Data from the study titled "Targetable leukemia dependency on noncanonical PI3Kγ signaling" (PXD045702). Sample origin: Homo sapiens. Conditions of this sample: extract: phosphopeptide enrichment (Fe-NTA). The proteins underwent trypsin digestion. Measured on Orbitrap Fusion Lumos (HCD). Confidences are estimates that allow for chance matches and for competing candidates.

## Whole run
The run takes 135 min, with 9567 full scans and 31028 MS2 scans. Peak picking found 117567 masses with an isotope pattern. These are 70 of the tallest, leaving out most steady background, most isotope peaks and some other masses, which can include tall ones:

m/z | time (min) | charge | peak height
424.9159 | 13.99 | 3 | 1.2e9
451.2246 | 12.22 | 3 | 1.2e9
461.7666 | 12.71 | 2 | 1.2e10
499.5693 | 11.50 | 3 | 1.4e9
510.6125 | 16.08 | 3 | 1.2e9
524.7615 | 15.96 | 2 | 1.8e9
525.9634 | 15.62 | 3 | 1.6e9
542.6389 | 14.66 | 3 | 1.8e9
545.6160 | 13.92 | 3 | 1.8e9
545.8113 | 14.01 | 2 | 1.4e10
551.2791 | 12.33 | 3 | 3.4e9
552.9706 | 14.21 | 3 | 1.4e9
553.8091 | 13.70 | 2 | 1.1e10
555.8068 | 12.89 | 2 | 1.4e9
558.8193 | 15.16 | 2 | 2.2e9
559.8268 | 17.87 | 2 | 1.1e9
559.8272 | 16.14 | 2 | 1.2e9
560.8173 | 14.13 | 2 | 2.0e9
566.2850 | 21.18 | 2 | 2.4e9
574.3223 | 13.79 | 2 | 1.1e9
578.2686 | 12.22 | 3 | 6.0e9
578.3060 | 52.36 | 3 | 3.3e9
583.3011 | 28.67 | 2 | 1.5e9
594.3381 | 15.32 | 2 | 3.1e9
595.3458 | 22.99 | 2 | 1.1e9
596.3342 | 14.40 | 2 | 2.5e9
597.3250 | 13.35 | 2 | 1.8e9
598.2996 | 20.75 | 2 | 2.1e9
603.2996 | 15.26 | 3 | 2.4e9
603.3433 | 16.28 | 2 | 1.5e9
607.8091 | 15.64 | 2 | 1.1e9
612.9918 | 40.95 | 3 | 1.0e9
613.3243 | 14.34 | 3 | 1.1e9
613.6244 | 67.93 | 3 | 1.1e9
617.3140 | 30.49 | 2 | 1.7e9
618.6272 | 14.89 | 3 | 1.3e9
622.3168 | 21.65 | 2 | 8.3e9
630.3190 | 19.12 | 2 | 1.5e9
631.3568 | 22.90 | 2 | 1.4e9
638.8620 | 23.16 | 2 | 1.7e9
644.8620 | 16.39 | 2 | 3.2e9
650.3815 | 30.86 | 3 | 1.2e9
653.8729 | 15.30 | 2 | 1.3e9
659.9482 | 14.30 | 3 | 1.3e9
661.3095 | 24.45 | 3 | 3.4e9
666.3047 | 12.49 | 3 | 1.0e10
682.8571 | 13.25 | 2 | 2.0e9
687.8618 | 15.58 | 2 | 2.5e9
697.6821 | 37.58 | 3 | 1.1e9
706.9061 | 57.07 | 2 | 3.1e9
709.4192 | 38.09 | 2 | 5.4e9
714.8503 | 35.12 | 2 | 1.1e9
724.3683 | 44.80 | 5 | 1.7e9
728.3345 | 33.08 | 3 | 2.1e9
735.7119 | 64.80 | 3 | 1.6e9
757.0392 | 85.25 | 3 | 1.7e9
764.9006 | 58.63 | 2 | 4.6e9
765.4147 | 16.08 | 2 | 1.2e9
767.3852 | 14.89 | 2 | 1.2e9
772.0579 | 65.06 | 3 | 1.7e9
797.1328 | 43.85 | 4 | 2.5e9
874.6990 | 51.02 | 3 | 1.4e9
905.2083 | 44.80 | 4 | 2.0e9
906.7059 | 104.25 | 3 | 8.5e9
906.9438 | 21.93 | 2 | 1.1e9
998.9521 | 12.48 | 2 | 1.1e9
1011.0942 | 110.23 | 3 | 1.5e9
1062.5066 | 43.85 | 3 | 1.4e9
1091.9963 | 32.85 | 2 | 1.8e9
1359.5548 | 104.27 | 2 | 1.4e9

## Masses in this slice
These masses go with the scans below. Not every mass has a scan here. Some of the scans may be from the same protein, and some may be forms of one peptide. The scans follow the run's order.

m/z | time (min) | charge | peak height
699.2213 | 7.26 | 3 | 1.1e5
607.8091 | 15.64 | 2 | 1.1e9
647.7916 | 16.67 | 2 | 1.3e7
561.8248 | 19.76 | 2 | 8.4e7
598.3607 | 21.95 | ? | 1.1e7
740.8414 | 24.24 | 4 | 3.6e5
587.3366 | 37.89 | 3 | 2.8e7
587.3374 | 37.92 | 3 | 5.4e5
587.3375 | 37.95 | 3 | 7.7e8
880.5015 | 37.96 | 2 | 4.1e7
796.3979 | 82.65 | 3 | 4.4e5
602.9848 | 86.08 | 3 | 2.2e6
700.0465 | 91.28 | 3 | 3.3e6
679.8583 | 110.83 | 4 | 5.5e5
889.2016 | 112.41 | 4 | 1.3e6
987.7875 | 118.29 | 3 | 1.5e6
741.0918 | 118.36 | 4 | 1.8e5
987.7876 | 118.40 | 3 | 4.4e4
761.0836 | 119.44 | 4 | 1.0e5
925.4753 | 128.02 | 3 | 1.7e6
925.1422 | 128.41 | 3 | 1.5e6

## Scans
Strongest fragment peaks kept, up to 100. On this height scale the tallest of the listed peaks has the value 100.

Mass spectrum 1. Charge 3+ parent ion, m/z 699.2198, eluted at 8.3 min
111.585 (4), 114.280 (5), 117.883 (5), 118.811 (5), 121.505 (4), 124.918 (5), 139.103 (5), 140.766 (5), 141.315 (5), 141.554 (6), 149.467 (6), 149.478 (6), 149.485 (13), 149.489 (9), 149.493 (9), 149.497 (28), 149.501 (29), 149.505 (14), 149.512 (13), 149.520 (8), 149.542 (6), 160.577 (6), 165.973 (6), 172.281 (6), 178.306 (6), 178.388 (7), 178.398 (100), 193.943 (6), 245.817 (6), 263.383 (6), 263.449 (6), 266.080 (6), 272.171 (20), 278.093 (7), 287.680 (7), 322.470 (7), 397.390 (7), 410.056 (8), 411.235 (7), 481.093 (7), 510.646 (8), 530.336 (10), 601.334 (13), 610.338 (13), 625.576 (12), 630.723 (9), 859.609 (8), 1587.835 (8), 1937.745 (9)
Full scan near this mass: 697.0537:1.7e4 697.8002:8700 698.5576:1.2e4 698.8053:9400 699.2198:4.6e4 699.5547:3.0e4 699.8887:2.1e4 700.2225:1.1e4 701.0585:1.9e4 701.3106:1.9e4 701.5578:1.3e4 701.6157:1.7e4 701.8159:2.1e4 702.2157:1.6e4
Peak annotations: nothing assigned
Sequence: none found

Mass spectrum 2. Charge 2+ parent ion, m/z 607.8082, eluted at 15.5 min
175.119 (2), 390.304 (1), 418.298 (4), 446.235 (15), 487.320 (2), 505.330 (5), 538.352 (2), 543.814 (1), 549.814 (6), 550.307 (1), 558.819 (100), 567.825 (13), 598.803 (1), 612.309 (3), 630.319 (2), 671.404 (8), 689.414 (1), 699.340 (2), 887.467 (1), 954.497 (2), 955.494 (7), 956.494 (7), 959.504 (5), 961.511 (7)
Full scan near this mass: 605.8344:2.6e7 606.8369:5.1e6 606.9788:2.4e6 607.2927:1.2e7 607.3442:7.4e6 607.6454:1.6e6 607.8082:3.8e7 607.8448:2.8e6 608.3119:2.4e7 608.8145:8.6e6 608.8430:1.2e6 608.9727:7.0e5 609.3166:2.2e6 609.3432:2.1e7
Peak annotations: {"175.119": "y1", "390.304": "a1", "418.298": "b1", "446.235": "y4", "487.320": "b2-H2O", "505.330": "b2", "558.819": "prec-H3PO4^2", "598.803": "prec-H2O^2", "612.309": "y6-H3PO4", "671.404": "b4-H3PO4", "699.340": "y7-H3PO4"}
Sequence: (tmtpro)-LSPS(ph)PSSR
ID confidence: 0.80
Other possibilities: (tmtpro)-LS(ph)PSPSSR [0.10]

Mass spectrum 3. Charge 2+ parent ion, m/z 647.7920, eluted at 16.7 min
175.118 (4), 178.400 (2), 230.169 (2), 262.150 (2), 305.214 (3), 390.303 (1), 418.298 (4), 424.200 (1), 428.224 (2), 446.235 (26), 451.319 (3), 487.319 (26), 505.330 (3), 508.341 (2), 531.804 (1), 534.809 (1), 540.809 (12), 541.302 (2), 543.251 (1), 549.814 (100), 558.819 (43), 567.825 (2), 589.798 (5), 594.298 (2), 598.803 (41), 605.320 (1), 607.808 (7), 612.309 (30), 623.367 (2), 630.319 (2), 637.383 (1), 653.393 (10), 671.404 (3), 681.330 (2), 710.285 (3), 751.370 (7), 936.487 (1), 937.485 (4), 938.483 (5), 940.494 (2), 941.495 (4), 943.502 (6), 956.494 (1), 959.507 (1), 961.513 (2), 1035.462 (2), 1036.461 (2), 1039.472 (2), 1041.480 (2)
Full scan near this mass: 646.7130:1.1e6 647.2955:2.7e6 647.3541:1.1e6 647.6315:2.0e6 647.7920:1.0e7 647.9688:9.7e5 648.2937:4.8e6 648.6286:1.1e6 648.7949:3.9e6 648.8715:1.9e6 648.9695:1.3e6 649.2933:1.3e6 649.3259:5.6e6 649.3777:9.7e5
Peak annotations: {"175.118": "y1", "262.150": "y2", "305.214": "intact tag", "390.303": "a1", "418.298": "b1", "428.224": "y4-H2O", "446.235": "y4", "487.319": "b2-H3PO4", "598.803": "prec-H3PO4^2", "612.309": "y6-H3PO4", "710.285": "y6", "751.370": "b4-H3PO4"}
Sequence: (tmtpro)-LS(ph)PS(ph)PSSR
ID confidence: 0.95
Other possibilities: none found

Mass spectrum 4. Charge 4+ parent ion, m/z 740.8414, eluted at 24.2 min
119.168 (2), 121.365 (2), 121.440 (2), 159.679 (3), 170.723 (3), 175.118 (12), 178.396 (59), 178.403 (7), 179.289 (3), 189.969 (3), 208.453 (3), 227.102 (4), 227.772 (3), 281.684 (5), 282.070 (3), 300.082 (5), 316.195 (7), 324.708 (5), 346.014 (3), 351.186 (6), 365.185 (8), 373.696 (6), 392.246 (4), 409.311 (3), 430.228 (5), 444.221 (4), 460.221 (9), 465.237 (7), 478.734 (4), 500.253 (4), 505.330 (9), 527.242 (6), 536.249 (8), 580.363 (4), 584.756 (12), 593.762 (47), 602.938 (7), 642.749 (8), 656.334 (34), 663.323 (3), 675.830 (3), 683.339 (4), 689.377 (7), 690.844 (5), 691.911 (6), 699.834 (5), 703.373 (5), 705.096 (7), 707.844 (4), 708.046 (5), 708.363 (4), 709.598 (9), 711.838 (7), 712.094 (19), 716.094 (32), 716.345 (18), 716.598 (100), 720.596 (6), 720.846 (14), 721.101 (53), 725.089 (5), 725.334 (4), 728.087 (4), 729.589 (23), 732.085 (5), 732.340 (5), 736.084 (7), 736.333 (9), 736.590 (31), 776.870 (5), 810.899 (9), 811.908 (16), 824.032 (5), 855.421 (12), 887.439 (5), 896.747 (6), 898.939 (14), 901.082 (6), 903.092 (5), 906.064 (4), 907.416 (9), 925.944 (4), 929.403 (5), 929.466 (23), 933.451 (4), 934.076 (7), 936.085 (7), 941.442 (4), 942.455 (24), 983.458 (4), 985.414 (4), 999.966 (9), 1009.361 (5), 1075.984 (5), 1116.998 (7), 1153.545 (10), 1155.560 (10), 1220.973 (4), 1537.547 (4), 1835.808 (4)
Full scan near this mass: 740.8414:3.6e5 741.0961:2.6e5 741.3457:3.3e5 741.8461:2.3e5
Peak annotations: nothing assigned
Sequence: none found

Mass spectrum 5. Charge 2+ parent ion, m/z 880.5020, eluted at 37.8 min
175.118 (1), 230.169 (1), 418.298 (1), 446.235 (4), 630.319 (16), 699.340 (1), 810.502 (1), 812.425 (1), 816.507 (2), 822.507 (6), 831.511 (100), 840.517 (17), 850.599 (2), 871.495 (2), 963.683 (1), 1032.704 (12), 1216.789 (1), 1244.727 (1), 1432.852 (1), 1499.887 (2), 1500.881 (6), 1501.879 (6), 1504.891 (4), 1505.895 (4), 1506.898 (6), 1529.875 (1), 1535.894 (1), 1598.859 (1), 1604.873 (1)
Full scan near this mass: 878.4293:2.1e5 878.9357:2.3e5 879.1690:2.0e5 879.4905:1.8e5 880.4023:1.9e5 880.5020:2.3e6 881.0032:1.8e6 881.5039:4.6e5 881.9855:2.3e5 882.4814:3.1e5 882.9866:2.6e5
Relative to scan 3, the neutral mass is about 465.42 Da heavier. Shared peaks include scan 3's b1, y1 and y4.
Peak annotations: {"175.118": "y1", "418.298": "b1", "446.235": "y4", "630.319": "y6", "699.340": "y7-H3PO4", "812.425": "y8-H3PO4", "831.511": "prec-H3PO4^2", "850.599": "b2", "871.495": "prec-H2O^2", "963.683": "b3", "1032.704": "b4-H3PO4", "1216.789": "b6-H3PO4", "1244.727": "y9-H3PO4"}
Sequence: (tmtpro)-LK(tmtpro)LS(ph)PSPSSR
ID confidence: 0.99
Other possibilities: none found

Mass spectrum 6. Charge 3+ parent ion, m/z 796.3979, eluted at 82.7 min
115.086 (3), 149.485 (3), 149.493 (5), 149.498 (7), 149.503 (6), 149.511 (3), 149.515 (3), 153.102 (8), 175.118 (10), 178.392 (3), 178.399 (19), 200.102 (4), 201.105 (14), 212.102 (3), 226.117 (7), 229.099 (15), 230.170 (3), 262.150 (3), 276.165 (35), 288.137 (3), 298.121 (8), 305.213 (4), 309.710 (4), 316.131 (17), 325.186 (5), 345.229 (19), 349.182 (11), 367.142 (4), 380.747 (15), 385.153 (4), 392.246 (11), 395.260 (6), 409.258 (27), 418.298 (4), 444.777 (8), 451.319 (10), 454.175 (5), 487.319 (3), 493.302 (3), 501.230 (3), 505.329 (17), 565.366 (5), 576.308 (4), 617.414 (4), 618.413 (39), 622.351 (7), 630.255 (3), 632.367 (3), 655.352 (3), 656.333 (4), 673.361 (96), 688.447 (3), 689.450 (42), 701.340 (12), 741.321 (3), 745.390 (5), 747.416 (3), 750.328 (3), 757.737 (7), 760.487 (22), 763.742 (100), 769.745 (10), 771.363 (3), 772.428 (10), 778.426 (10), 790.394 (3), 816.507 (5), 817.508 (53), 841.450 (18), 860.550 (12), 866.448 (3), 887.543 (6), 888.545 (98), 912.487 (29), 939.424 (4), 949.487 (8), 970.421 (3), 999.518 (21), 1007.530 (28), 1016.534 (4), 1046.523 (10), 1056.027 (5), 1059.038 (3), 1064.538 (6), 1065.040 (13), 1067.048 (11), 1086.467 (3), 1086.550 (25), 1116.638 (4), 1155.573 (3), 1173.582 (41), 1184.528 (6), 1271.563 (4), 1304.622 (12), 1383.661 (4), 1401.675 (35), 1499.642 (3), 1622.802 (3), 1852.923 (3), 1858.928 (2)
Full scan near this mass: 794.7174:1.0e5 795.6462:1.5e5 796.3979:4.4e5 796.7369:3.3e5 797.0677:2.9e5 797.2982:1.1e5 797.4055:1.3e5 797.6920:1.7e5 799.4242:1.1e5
Peak annotations: {"175.118": "y1", "200.102": "internal AAG", "201.105": "internal PM-CO", "212.102": "internal PN", "226.117": "internal GAP", "229.099": "internal PM", "262.150": "y2", "298.121": "internal PMS-H2O", "305.213": "intact tag", "316.131": "internal PMS", "325.186": "internal PNL", "349.182": "y3", "392.246": "b1", "487.319": "b2-H2O", "505.329": "b2", "576.308": "y5", "618.413": "b3", "655.352": "y6-H2O", "656.333": "y6-NH3", "673.361": "y6", "689.450": "b4", "701.340": "y14-H3PO4^2", "741.321": "y14-H2O^2", "750.328": "y14^2", "760.487": "b5", "763.742": "prec-H3PO4^3", "772.428": "y7", "790.394": "prec-H2O^3", "817.508": "b6", "841.450": "y8-H3PO4", "860.550": "a7", "888.545": "b7", "912.487": "y9-H3PO4", "939.424": "y8", "949.487": "y20-H3PO4^2", "999.518": "y10-H3PO4", "1086.550": "y11-H3PO4", "1116.638": "b9", "1173.582": "y12-H3PO4", "1184.528": "y11", "1271.563": "y12", "1304.622": "y13-H3PO4", "1401.675": "y14-H3PO4", "1499.642": "y14"}
Sequence: (tmtpro)-SLLAAGAPMSSSAS(ph)VPNLSSR
ID confidence: 0.90
Other possibilities: none found

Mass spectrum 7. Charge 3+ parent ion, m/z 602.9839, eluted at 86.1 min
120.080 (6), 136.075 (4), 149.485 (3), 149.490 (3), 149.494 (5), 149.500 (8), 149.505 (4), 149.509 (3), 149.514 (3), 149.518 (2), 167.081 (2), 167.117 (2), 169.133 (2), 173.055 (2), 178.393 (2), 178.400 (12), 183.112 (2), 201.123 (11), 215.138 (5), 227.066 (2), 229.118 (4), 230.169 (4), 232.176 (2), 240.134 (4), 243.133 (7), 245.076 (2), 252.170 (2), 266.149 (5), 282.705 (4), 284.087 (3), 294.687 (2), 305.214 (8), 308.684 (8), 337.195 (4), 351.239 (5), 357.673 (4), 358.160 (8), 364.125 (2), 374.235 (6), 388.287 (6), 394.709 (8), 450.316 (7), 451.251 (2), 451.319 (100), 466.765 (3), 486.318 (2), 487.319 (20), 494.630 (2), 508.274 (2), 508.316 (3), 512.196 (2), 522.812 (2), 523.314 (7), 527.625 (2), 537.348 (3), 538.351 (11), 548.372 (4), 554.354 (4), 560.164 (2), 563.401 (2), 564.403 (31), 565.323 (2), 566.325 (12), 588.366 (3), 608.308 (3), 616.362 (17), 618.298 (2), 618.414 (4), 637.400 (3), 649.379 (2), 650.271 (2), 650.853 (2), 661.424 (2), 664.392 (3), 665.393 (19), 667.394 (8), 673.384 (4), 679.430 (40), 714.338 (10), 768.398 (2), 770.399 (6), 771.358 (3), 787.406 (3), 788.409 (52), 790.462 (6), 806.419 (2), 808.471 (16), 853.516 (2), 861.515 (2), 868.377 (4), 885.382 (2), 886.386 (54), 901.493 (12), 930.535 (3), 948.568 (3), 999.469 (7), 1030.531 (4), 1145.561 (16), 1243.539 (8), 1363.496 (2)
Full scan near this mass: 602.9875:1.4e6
Peak annotations: {"173.055": "internal GD", "201.123": "internal DL-CO", "215.138": "internal LE-CO", "227.066": "internal ED-H2O", "229.118": "internal DL", "243.133": "internal LE", "245.076": "internal ED", "282.705": "y2^2", "305.214": "intact tag", "358.160": "internal DLE", "451.319": "y1", "487.319": "b2-H3PO4", "564.403": "y2", "616.362": "b3-H3PO4", "661.424": "y3-H2O", "673.384": "b4-H3PO4", "679.430": "y3", "714.338": "b3", "771.358": "b4", "788.409": "b5-H3PO4", "790.462": "y4-H2O", "808.471": "y4", "868.377": "b5-H2O", "886.386": "b5", "901.493": "b6-H3PO4", "999.469": "b6", "1030.531": "b7-H3PO4", "1145.561": "b8-H3PO4", "1243.539": "b8"}
Sequence: (tmtpro)-S(ph)LEGDLEDLK(tmtpro)
ID confidence: 0.99
Other possibilities: none found

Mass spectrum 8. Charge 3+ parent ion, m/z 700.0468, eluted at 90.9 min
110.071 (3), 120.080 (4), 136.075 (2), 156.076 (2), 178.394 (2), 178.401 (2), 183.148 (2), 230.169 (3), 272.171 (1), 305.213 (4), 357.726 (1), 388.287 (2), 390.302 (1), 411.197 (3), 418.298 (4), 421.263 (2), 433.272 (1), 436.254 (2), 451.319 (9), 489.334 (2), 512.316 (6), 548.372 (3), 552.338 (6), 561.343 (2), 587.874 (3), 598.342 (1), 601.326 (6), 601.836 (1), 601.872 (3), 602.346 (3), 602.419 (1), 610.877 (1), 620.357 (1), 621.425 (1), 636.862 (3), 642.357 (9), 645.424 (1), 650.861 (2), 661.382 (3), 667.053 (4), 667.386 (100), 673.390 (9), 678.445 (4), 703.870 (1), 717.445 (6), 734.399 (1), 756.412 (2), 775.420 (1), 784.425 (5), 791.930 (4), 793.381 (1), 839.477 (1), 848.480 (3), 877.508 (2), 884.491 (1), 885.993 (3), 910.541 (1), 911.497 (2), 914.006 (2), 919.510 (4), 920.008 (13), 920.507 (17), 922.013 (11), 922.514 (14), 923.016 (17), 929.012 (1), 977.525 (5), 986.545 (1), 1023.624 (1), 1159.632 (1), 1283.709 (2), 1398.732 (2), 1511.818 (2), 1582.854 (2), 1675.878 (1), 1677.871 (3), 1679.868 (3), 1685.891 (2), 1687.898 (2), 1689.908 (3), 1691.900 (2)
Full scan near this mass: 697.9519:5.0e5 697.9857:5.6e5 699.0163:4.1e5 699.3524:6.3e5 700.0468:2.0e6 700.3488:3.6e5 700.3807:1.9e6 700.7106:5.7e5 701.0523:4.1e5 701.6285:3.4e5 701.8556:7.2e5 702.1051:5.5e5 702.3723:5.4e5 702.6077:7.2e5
Peak annotations: {"136.075": "immonium Y", "305.213": "intact tag", "390.302": "a1", "418.298": "b1", "421.263": "y4^2", "451.319": "y1", "489.334": "b2", "512.316": "y6-H3PO4^2", "602.419": "b3", "642.357": "y8-H3PO4^2", "667.386": "prec-H3PO4^3", "717.445": "b4", "756.412": "y10-H3PO4^2", "775.420": "b11-H3PO4^2", "791.930": "y11-H3PO4^2", "848.480": "b5", "910.541": "y5-H3PO4", "977.525": "b6", "1023.624": "y6-H3PO4", "1159.632": "b8-H3PO4", "1283.709": "y8-H3PO4", "1398.732": "y9-H3PO4", "1511.818": "y10-H3PO4", "1582.854": "y11-H3PO4"}
Sequence: (tmtpro)-LALDMEIS(ph)AYRK(tmtpro)
ID confidence: 0.99
Other possibilities: none found

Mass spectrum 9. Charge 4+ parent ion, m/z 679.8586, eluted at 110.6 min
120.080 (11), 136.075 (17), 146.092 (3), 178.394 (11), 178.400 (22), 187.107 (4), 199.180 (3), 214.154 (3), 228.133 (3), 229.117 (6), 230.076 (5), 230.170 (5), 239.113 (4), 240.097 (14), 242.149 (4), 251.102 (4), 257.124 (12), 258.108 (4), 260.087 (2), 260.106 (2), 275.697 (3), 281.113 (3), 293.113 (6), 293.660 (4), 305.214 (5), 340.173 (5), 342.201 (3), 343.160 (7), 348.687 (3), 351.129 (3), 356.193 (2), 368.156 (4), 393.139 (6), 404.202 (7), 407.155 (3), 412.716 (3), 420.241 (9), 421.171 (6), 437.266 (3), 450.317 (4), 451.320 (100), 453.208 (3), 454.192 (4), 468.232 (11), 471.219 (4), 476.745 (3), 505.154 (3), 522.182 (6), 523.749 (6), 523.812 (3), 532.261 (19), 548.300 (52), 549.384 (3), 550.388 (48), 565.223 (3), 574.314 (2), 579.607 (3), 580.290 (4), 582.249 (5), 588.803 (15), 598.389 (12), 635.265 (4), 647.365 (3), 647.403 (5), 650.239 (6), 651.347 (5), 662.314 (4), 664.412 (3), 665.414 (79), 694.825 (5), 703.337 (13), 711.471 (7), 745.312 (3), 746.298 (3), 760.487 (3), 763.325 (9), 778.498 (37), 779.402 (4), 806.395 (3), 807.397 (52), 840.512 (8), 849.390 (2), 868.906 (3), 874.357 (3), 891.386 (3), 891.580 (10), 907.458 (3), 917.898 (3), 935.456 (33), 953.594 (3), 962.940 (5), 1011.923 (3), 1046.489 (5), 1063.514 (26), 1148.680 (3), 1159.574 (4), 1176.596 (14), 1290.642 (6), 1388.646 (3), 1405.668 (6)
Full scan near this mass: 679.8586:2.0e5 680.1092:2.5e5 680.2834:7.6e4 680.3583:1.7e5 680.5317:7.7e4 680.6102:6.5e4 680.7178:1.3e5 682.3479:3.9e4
Peak annotations: {"136.075": "immonium Y", "214.154": "internal QL-CO", "228.133": "internal LN", "229.117": "internal LD", "230.076": "internal ND", "240.097": "internal EQ-H2O", "242.149": "internal QL", "257.124": "internal QQ", "258.108": "internal EQ", "260.106": "internal QM", "275.697": "y2^2", "293.113": "internal YE", "305.214": "intact tag", "342.201": "internal LLD", "343.160": "internal LND", "356.193": "internal QLN", "393.139": "internal NDY", "420.241": "b1", "421.171": "internal YEQ", "451.320": "y1", "471.219": "internal QLND", "522.182": "internal NDYE", "548.300": "b2", "550.388": "y2", "647.365": "y8-H2O^2", "647.403": "y3-H2O", "651.347": "a3", "662.314": "b3-NH3", "665.414": "y3", "760.487": "y4-H2O", "778.498": "y4", "779.402": "a4", "807.397": "b4", "891.580": "y5", "907.458": "a5", "935.456": "b5", "1046.489": "b6-NH3", "1063.514": "b6", "1148.680": "y7", "1159.574": "b7-NH3", "1176.596": "b7", "1290.642": "b8", "1388.646": "b9-NH3", "1405.668": "b9"}
Sequence: (tmtpro)-DQMQQQLNDYEQLLDVK(tmtpro)
ID confidence: 0.99
Other possibilities: none found

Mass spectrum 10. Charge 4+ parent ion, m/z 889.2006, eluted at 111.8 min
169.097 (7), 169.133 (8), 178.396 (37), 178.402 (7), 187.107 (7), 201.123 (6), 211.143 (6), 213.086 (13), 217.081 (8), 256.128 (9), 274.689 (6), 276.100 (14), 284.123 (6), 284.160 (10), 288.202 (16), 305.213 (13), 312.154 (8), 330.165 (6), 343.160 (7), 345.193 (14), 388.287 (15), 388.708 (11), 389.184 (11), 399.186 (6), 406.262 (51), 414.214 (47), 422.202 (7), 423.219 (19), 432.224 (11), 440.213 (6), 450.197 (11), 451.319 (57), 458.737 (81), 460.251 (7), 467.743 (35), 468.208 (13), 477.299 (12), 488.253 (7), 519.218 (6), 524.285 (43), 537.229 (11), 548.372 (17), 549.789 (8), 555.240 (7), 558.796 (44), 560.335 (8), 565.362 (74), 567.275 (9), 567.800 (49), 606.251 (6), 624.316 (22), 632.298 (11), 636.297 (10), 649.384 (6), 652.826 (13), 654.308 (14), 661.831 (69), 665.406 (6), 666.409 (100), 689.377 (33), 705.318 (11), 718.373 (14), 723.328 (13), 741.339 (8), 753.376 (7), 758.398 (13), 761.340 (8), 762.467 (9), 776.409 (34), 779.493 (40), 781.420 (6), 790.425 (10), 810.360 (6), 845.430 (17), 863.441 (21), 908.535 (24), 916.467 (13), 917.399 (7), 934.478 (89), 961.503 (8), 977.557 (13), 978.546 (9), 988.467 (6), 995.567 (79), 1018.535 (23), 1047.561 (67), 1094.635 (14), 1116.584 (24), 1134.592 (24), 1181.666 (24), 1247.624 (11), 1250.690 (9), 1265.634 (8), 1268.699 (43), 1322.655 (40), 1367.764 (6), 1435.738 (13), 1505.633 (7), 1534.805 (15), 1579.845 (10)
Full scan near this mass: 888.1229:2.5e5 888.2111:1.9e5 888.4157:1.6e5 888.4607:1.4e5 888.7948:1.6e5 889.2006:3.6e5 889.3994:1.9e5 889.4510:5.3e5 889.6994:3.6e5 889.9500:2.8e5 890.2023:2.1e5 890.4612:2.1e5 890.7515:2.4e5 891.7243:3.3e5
Peak annotations: {"169.097": "internal VS-H2O", "187.107": "internal VS", "201.123": "internal IS", "213.086": "internal PD", "217.081": "internal ES", "276.100": "internal SMG", "284.123": "internal PGE", "305.213": "intact tag", "312.154": "internal PDV", "330.165": "internal SEL", "389.184": "internal ISMG", "399.186": "internal PDVS", "406.262": "b1", "451.319": "y1", "560.335": "b3", "565.362": "y2", "649.384": "y3-NH3", "666.409": "y3", "689.377": "b4", "758.398": "b5-H2O", "762.467": "y4-NH3", "776.409": "b5", "779.493": "y4", "781.420": "y12-H2O^2", "790.425": "y12^2", "845.430": "b6-H2O", "863.441": "b6", "908.535": "y5", "916.467": "b7-H2O", "934.478": "b7", "961.503": "y16-H3PO4^2", "977.557": "y6-H2O", "978.546": "y6-NH3", "995.567": "y6", "1047.561": "b8", "1094.635": "y7", "1134.592": "b9", "1181.666": "y8", "1247.624": "b10-H2O", "1250.690": "y9-H2O", "1265.634": "b10", "1268.699": "y9", "1322.655": "b11", "1367.764": "y10", "1435.738": "b12", "1534.805": "b13", "1579.845": "y12"}
Sequence: (tmtpro)-TPGESSAISMGIVSVSS(ph)PDVSSVSELTNK(tmtpro)
ID confidence: 0.65
Other possibilities: (tmtpro)-TPGESSAISMGIVSVS(ph)SPDVSSVSELTNK(tmtpro) [0.20]; (tmtpro)-TPGESSAISMGIVS(ph)VSSPDVSSVSELTNK(tmtpro) [0.15]

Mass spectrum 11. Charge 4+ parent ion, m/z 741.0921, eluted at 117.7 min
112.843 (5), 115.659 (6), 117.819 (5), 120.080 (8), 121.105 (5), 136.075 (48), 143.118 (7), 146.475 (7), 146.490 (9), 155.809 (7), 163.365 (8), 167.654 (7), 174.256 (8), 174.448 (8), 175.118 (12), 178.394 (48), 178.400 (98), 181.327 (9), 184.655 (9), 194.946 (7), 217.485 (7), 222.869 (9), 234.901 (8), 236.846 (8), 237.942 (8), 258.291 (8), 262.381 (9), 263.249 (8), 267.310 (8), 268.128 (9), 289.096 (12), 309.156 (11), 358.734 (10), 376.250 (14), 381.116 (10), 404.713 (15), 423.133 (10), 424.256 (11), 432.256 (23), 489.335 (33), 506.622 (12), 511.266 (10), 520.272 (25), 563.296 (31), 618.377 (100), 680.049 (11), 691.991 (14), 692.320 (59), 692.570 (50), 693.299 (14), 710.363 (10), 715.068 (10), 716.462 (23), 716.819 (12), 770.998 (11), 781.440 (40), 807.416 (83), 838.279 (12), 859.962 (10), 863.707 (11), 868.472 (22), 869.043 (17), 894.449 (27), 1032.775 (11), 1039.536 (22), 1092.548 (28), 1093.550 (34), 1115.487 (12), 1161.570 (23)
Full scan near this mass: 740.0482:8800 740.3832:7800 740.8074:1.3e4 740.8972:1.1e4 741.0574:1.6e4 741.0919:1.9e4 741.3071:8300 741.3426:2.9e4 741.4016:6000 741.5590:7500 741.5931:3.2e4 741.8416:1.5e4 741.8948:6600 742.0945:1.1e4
Peak annotations: {"120.080": "immonium F", "136.075": "immonium Y", "175.118": "y1", "289.096": "internal C(cam)Q", "376.250": "b1", "423.133": "internal FDC(cam)", "432.256": "y4", "489.335": "b2", "563.296": "y5", "618.377": "b3", "710.363": "y6", "781.440": "b4", "807.416": "y7", "868.472": "b5", "894.449": "y8", "1039.536": "b7", "1092.548": "y10", "1093.550": "y10 isotope", "1161.570": "y11-H3PO4"}
Sequence: (tmtpro)-ALEYSNGIFDC(cam)QS(ph)PTSPFMGSLR
ID confidence: 0.98
Other possibilities: none found

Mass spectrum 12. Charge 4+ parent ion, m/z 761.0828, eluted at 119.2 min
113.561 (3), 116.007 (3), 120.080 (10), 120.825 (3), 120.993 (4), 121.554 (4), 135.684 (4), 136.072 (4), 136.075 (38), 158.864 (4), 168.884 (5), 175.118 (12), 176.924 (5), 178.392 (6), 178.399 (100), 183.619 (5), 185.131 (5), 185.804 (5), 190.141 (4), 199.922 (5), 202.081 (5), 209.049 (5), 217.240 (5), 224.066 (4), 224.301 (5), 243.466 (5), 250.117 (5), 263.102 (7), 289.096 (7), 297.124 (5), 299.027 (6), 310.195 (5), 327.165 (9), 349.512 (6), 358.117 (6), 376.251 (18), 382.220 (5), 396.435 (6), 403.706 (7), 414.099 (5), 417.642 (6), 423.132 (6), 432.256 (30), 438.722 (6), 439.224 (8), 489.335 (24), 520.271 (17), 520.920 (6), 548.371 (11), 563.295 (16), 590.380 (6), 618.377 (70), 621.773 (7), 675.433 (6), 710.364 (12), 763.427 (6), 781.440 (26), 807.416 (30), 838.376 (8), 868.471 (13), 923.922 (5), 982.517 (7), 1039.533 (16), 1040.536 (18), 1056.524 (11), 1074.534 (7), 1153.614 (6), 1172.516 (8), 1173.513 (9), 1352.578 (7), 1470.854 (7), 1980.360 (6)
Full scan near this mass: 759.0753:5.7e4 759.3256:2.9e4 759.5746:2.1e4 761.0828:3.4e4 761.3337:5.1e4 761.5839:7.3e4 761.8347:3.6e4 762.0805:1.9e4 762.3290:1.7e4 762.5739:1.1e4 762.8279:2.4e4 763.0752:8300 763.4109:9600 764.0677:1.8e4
Relative to scan 11, this peptide measures about 79.96 Da heavier. The peaks in common include that scan's b4, b5, b7, y1, y4, y5, y6 and y7. Moved by the same mass: that scan's y10 to 1172.516.
Peak annotations: {"120.080": "immonium F", "136.075": "immonium Y", "175.118": "y1", "202.081": "internal SN", "263.102": "internal FD", "289.096": "internal C(cam)Q", "376.251": "b1", "423.132": "internal FDC(cam)", "432.256": "y4", "438.722": "y8-H3PO4^2", "489.335": "b2", "563.295": "y5", "590.380": "a3", "618.377": "b3", "710.364": "y6", "763.427": "b4-H2O", "781.440": "b4", "807.416": "y7", "868.471": "b5", "982.517": "b6", "1039.533": "b7", "1040.536": "b7 isotope", "1074.534": "y10-H3PO4", "1172.516": "y10", "1173.513": "y10 isotope"}
Sequence: (tmtpro)-ALEYSNGIFDC(cam)QS(ph)PTS(ph)PFMGSLR
ID confidence: 0.98
Other possibilities: none found

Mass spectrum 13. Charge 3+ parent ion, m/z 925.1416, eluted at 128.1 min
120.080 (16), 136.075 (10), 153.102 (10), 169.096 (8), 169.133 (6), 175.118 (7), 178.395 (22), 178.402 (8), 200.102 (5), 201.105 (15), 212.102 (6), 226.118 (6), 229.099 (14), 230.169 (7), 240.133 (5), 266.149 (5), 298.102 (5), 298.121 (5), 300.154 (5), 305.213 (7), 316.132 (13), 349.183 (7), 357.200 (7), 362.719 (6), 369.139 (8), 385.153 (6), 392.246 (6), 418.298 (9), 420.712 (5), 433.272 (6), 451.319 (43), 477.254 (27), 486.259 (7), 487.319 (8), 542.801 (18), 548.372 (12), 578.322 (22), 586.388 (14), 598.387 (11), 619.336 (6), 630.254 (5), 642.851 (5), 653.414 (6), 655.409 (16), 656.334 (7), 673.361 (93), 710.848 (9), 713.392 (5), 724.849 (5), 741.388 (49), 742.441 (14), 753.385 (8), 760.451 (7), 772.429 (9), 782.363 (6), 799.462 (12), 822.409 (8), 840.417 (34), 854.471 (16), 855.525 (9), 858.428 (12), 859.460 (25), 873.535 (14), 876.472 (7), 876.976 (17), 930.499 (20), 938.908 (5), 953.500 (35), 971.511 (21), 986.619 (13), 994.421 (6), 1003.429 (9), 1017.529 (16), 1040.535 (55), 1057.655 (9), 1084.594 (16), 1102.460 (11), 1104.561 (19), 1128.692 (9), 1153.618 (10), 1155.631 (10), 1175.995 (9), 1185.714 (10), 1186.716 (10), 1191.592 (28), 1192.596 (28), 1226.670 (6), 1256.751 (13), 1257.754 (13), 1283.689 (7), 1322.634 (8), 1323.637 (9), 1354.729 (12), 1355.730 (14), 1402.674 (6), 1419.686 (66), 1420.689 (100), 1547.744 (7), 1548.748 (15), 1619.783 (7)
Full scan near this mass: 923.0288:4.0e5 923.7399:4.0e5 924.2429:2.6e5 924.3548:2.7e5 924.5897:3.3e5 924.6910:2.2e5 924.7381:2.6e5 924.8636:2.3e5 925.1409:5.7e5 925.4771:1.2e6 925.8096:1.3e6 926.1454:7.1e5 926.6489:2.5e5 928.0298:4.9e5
Against scan 6, this peptide measures about 386.23 Da heavier. The peaks in common include that scan's y1, y3, y6 and y7.
Peak annotations: {"169.096": "internal AP", "175.118": "y1", "200.102": "internal AAG", "201.105": "internal PM-CO", "212.102": "internal PN", "226.118": "internal GAP", "229.099": "internal PM", "298.121": "internal PMS-H2O", "305.213": "intact tag", "316.132": "internal PMS", "349.183": "y3", "418.298": "b1", "487.319": "b2-H3PO4", "586.388": "b3-H3PO4", "656.334": "y6-NH3", "673.361": "y6", "753.385": "b4-H2O", "760.451": "b5-H3PO4", "772.429": "y7", "840.417": "b5-H2O", "858.428": "b5", "859.460": "y8", "873.535": "b6-H3PO4", "930.499": "y9", "953.500": "b6-H2O", "971.511": "b6", "986.619": "b7-H3PO4", "1017.529": "y10", "1057.655": "b8-H3PO4", "1084.594": "b7", "1104.561": "y11", "1128.692": "b9-H3PO4", "1155.631": "b8", "1185.714": "b10-H3PO4", "1186.716": "b10-H3PO4 isotope", "1191.592": "y12", "1192.596": "y12 isotope", "1226.670": "b9", "1256.751": "b11-H3PO4", "1257.754": "b11-H3PO4 isotope", "1283.689": "b10", "1322.634": "y13", "1323.637": "y13 isotope", "1354.729": "b11", "1355.730": "b11 isotope", "1419.686": "y14", "1420.689": "y14 isotope", "1547.744": "y16"}
Sequence: (tmtpro)-LS(ph)VSSLLAAGAPMSSSASVPNLSSR
ID confidence: 0.98
Other possibilities: none found

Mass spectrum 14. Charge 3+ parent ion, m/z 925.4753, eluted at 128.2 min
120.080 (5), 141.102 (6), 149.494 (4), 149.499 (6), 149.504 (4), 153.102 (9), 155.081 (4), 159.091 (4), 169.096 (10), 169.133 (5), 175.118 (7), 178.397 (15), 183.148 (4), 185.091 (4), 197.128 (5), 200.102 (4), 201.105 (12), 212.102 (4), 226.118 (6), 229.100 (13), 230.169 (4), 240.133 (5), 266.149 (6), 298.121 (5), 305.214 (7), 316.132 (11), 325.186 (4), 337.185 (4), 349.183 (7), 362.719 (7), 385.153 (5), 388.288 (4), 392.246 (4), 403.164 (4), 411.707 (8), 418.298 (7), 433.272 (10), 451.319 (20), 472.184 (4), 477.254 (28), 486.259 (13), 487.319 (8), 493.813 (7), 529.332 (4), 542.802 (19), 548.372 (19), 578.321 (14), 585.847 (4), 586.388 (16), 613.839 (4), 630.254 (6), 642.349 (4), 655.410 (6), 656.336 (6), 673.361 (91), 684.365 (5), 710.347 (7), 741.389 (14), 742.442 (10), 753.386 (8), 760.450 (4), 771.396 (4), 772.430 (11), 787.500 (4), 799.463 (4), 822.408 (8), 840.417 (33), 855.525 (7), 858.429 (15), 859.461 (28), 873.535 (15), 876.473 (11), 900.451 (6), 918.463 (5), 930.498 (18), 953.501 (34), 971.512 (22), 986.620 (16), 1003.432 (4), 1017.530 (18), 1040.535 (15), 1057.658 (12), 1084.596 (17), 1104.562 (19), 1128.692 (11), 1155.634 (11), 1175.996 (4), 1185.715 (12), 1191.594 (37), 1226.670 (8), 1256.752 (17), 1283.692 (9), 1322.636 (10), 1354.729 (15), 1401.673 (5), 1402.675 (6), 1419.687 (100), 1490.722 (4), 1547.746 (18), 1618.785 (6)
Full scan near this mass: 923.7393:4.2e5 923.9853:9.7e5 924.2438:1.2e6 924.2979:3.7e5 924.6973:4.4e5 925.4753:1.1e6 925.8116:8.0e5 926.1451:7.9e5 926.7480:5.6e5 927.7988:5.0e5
Peak annotations: {"141.102": "internal AP-CO", "169.096": "internal AP", "169.133": "internal VP-CO", "175.118": "y1", "197.128": "internal VP", "200.102": "internal AAG", "201.105": "internal PM-CO", "212.102": "internal PN", "226.118": "internal GAP", "229.100": "internal PM", "298.121": "internal PMS-H2O", "305.214": "intact tag", "316.132": "internal PMS", "325.186": "internal PNL", "337.185": "y6^2", "349.183": "y3", "403.164": "internal PMSS", "418.298": "b1", "487.319": "b2-H3PO4", "586.388": "b3-H3PO4", "656.336": "y6-NH3", "673.361": "y6", "684.365": "b3", "710.347": "y14^2", "753.386": "b4-H2O", "760.450": "b5-H3PO4", "771.396": "b4", "772.430": "y7", "840.417": "b5-H2O", "858.429": "b5", "859.461": "y8", "873.535": "b6-H3PO4", "930.498": "y9", "953.501": "b6-H2O", "971.512": "b6", "986.620": "b7-H3PO4", "1017.530": "y10", "1057.658": "b8-H3PO4", "1084.596": "b7", "1104.562": "y11", "1128.692": "b9-H3PO4", "1155.634": "b8", "1185.715": "b10-H3PO4", "1191.594": "y12", "1226.670": "b9", "1256.752": "b11-H3PO4", "1283.692": "b10", "1322.636": "y13", "1354.729": "b11", "1401.673": "y14-H2O", "1402.675": "y14-H2O isotope", "1419.687": "y14", "1490.722": "y15", "1547.746": "y16", "1618.785": "y17"}
Sequence: (tmtpro)-LS(ph)VSSLLAAGAPMSSSASVPNLSSR isolated at M+1
ID confidence: 0.99
Other possibilities: none found

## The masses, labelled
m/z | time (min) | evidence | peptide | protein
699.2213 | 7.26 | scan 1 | unknown | -
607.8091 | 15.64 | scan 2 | (tmtpro)-LSPS(ph)PSSR (site uncertain) | LMNB1 (or a close relative)
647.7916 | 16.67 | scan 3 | (tmtpro)-LS(ph)PS(ph)PSSR | LMNB1 (or a close relative)
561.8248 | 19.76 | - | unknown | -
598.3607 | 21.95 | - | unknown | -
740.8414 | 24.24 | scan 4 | unknown | -
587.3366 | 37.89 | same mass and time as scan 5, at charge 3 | (tmtpro)-LK(tmtpro)LS(ph)PSPSSR | LMNB1 (or a close relative)
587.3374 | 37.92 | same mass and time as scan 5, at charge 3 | (tmtpro)-LK(tmtpro)LS(ph)PSPSSR | LMNB1 (or a close relative)
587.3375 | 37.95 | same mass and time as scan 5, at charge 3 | (tmtpro)-LK(tmtpro)LS(ph)PSPSSR | LMNB1 (or a close relative)
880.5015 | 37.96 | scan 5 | (tmtpro)-LK(tmtpro)LS(ph)PSPSSR | LMNB1 (or a close relative)
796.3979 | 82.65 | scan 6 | (tmtpro)-SLLAAGAPMSSSAS(ph)VPNLSSR | HECTD1
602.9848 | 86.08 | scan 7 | (tmtpro)-S(ph)LEGDLEDLK(tmtpro) | LMNB1
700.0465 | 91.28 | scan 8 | (tmtpro)-LALDMEIS(ph)AYRK(tmtpro) | LMNB1
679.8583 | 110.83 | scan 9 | (tmtpro)-DQMQQQLNDYEQLLDVK(tmtpro) | LMNB1
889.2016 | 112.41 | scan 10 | (tmtpro)-TPGESSAISMGIVSVSS(ph)PDVSSVSELTNK(tmtpro) (site uncertain) | HECTD1
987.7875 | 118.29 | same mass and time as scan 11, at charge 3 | (tmtpro)-ALEYSNGIFDC(cam)QS(ph)PTSPFMGSLR | PPFIBP1
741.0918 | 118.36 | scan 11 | (tmtpro)-ALEYSNGIFDC(cam)QS(ph)PTSPFMGSLR | PPFIBP1
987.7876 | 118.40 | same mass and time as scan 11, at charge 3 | (tmtpro)-ALEYSNGIFDC(cam)QS(ph)PTSPFMGSLR | PPFIBP1
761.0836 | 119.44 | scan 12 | (tmtpro)-ALEYSNGIFDC(cam)QS(ph)PTS(ph)PFMGSLR | PPFIBP1
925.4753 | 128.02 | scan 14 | (tmtpro)-LS(ph)VSSLLAAGAPMSSSASVPNLSSR isolated at M+1 | HECTD1
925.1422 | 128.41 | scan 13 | (tmtpro)-LS(ph)VSSLLAAGAPMSSSASVPNLSSR | HECTD1

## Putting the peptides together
- Scans 2, 3, 5, 7, 8 and 9: 5 peptides of Lamin-B1 (LMNB1, P20700). These scans cover residues 158-167, 351-379 and 388-397 of its 586 residues. 2 of the peptides could also come from a close relative.
- Scans 6, 10, 13 and 14: 3 peptides of E3 ubiquitin-protein ligase HECTD1 (HECTD1, Q9ULT8). These scans cover residues 1472-1500 and 1516-1540 of its 2610 residues.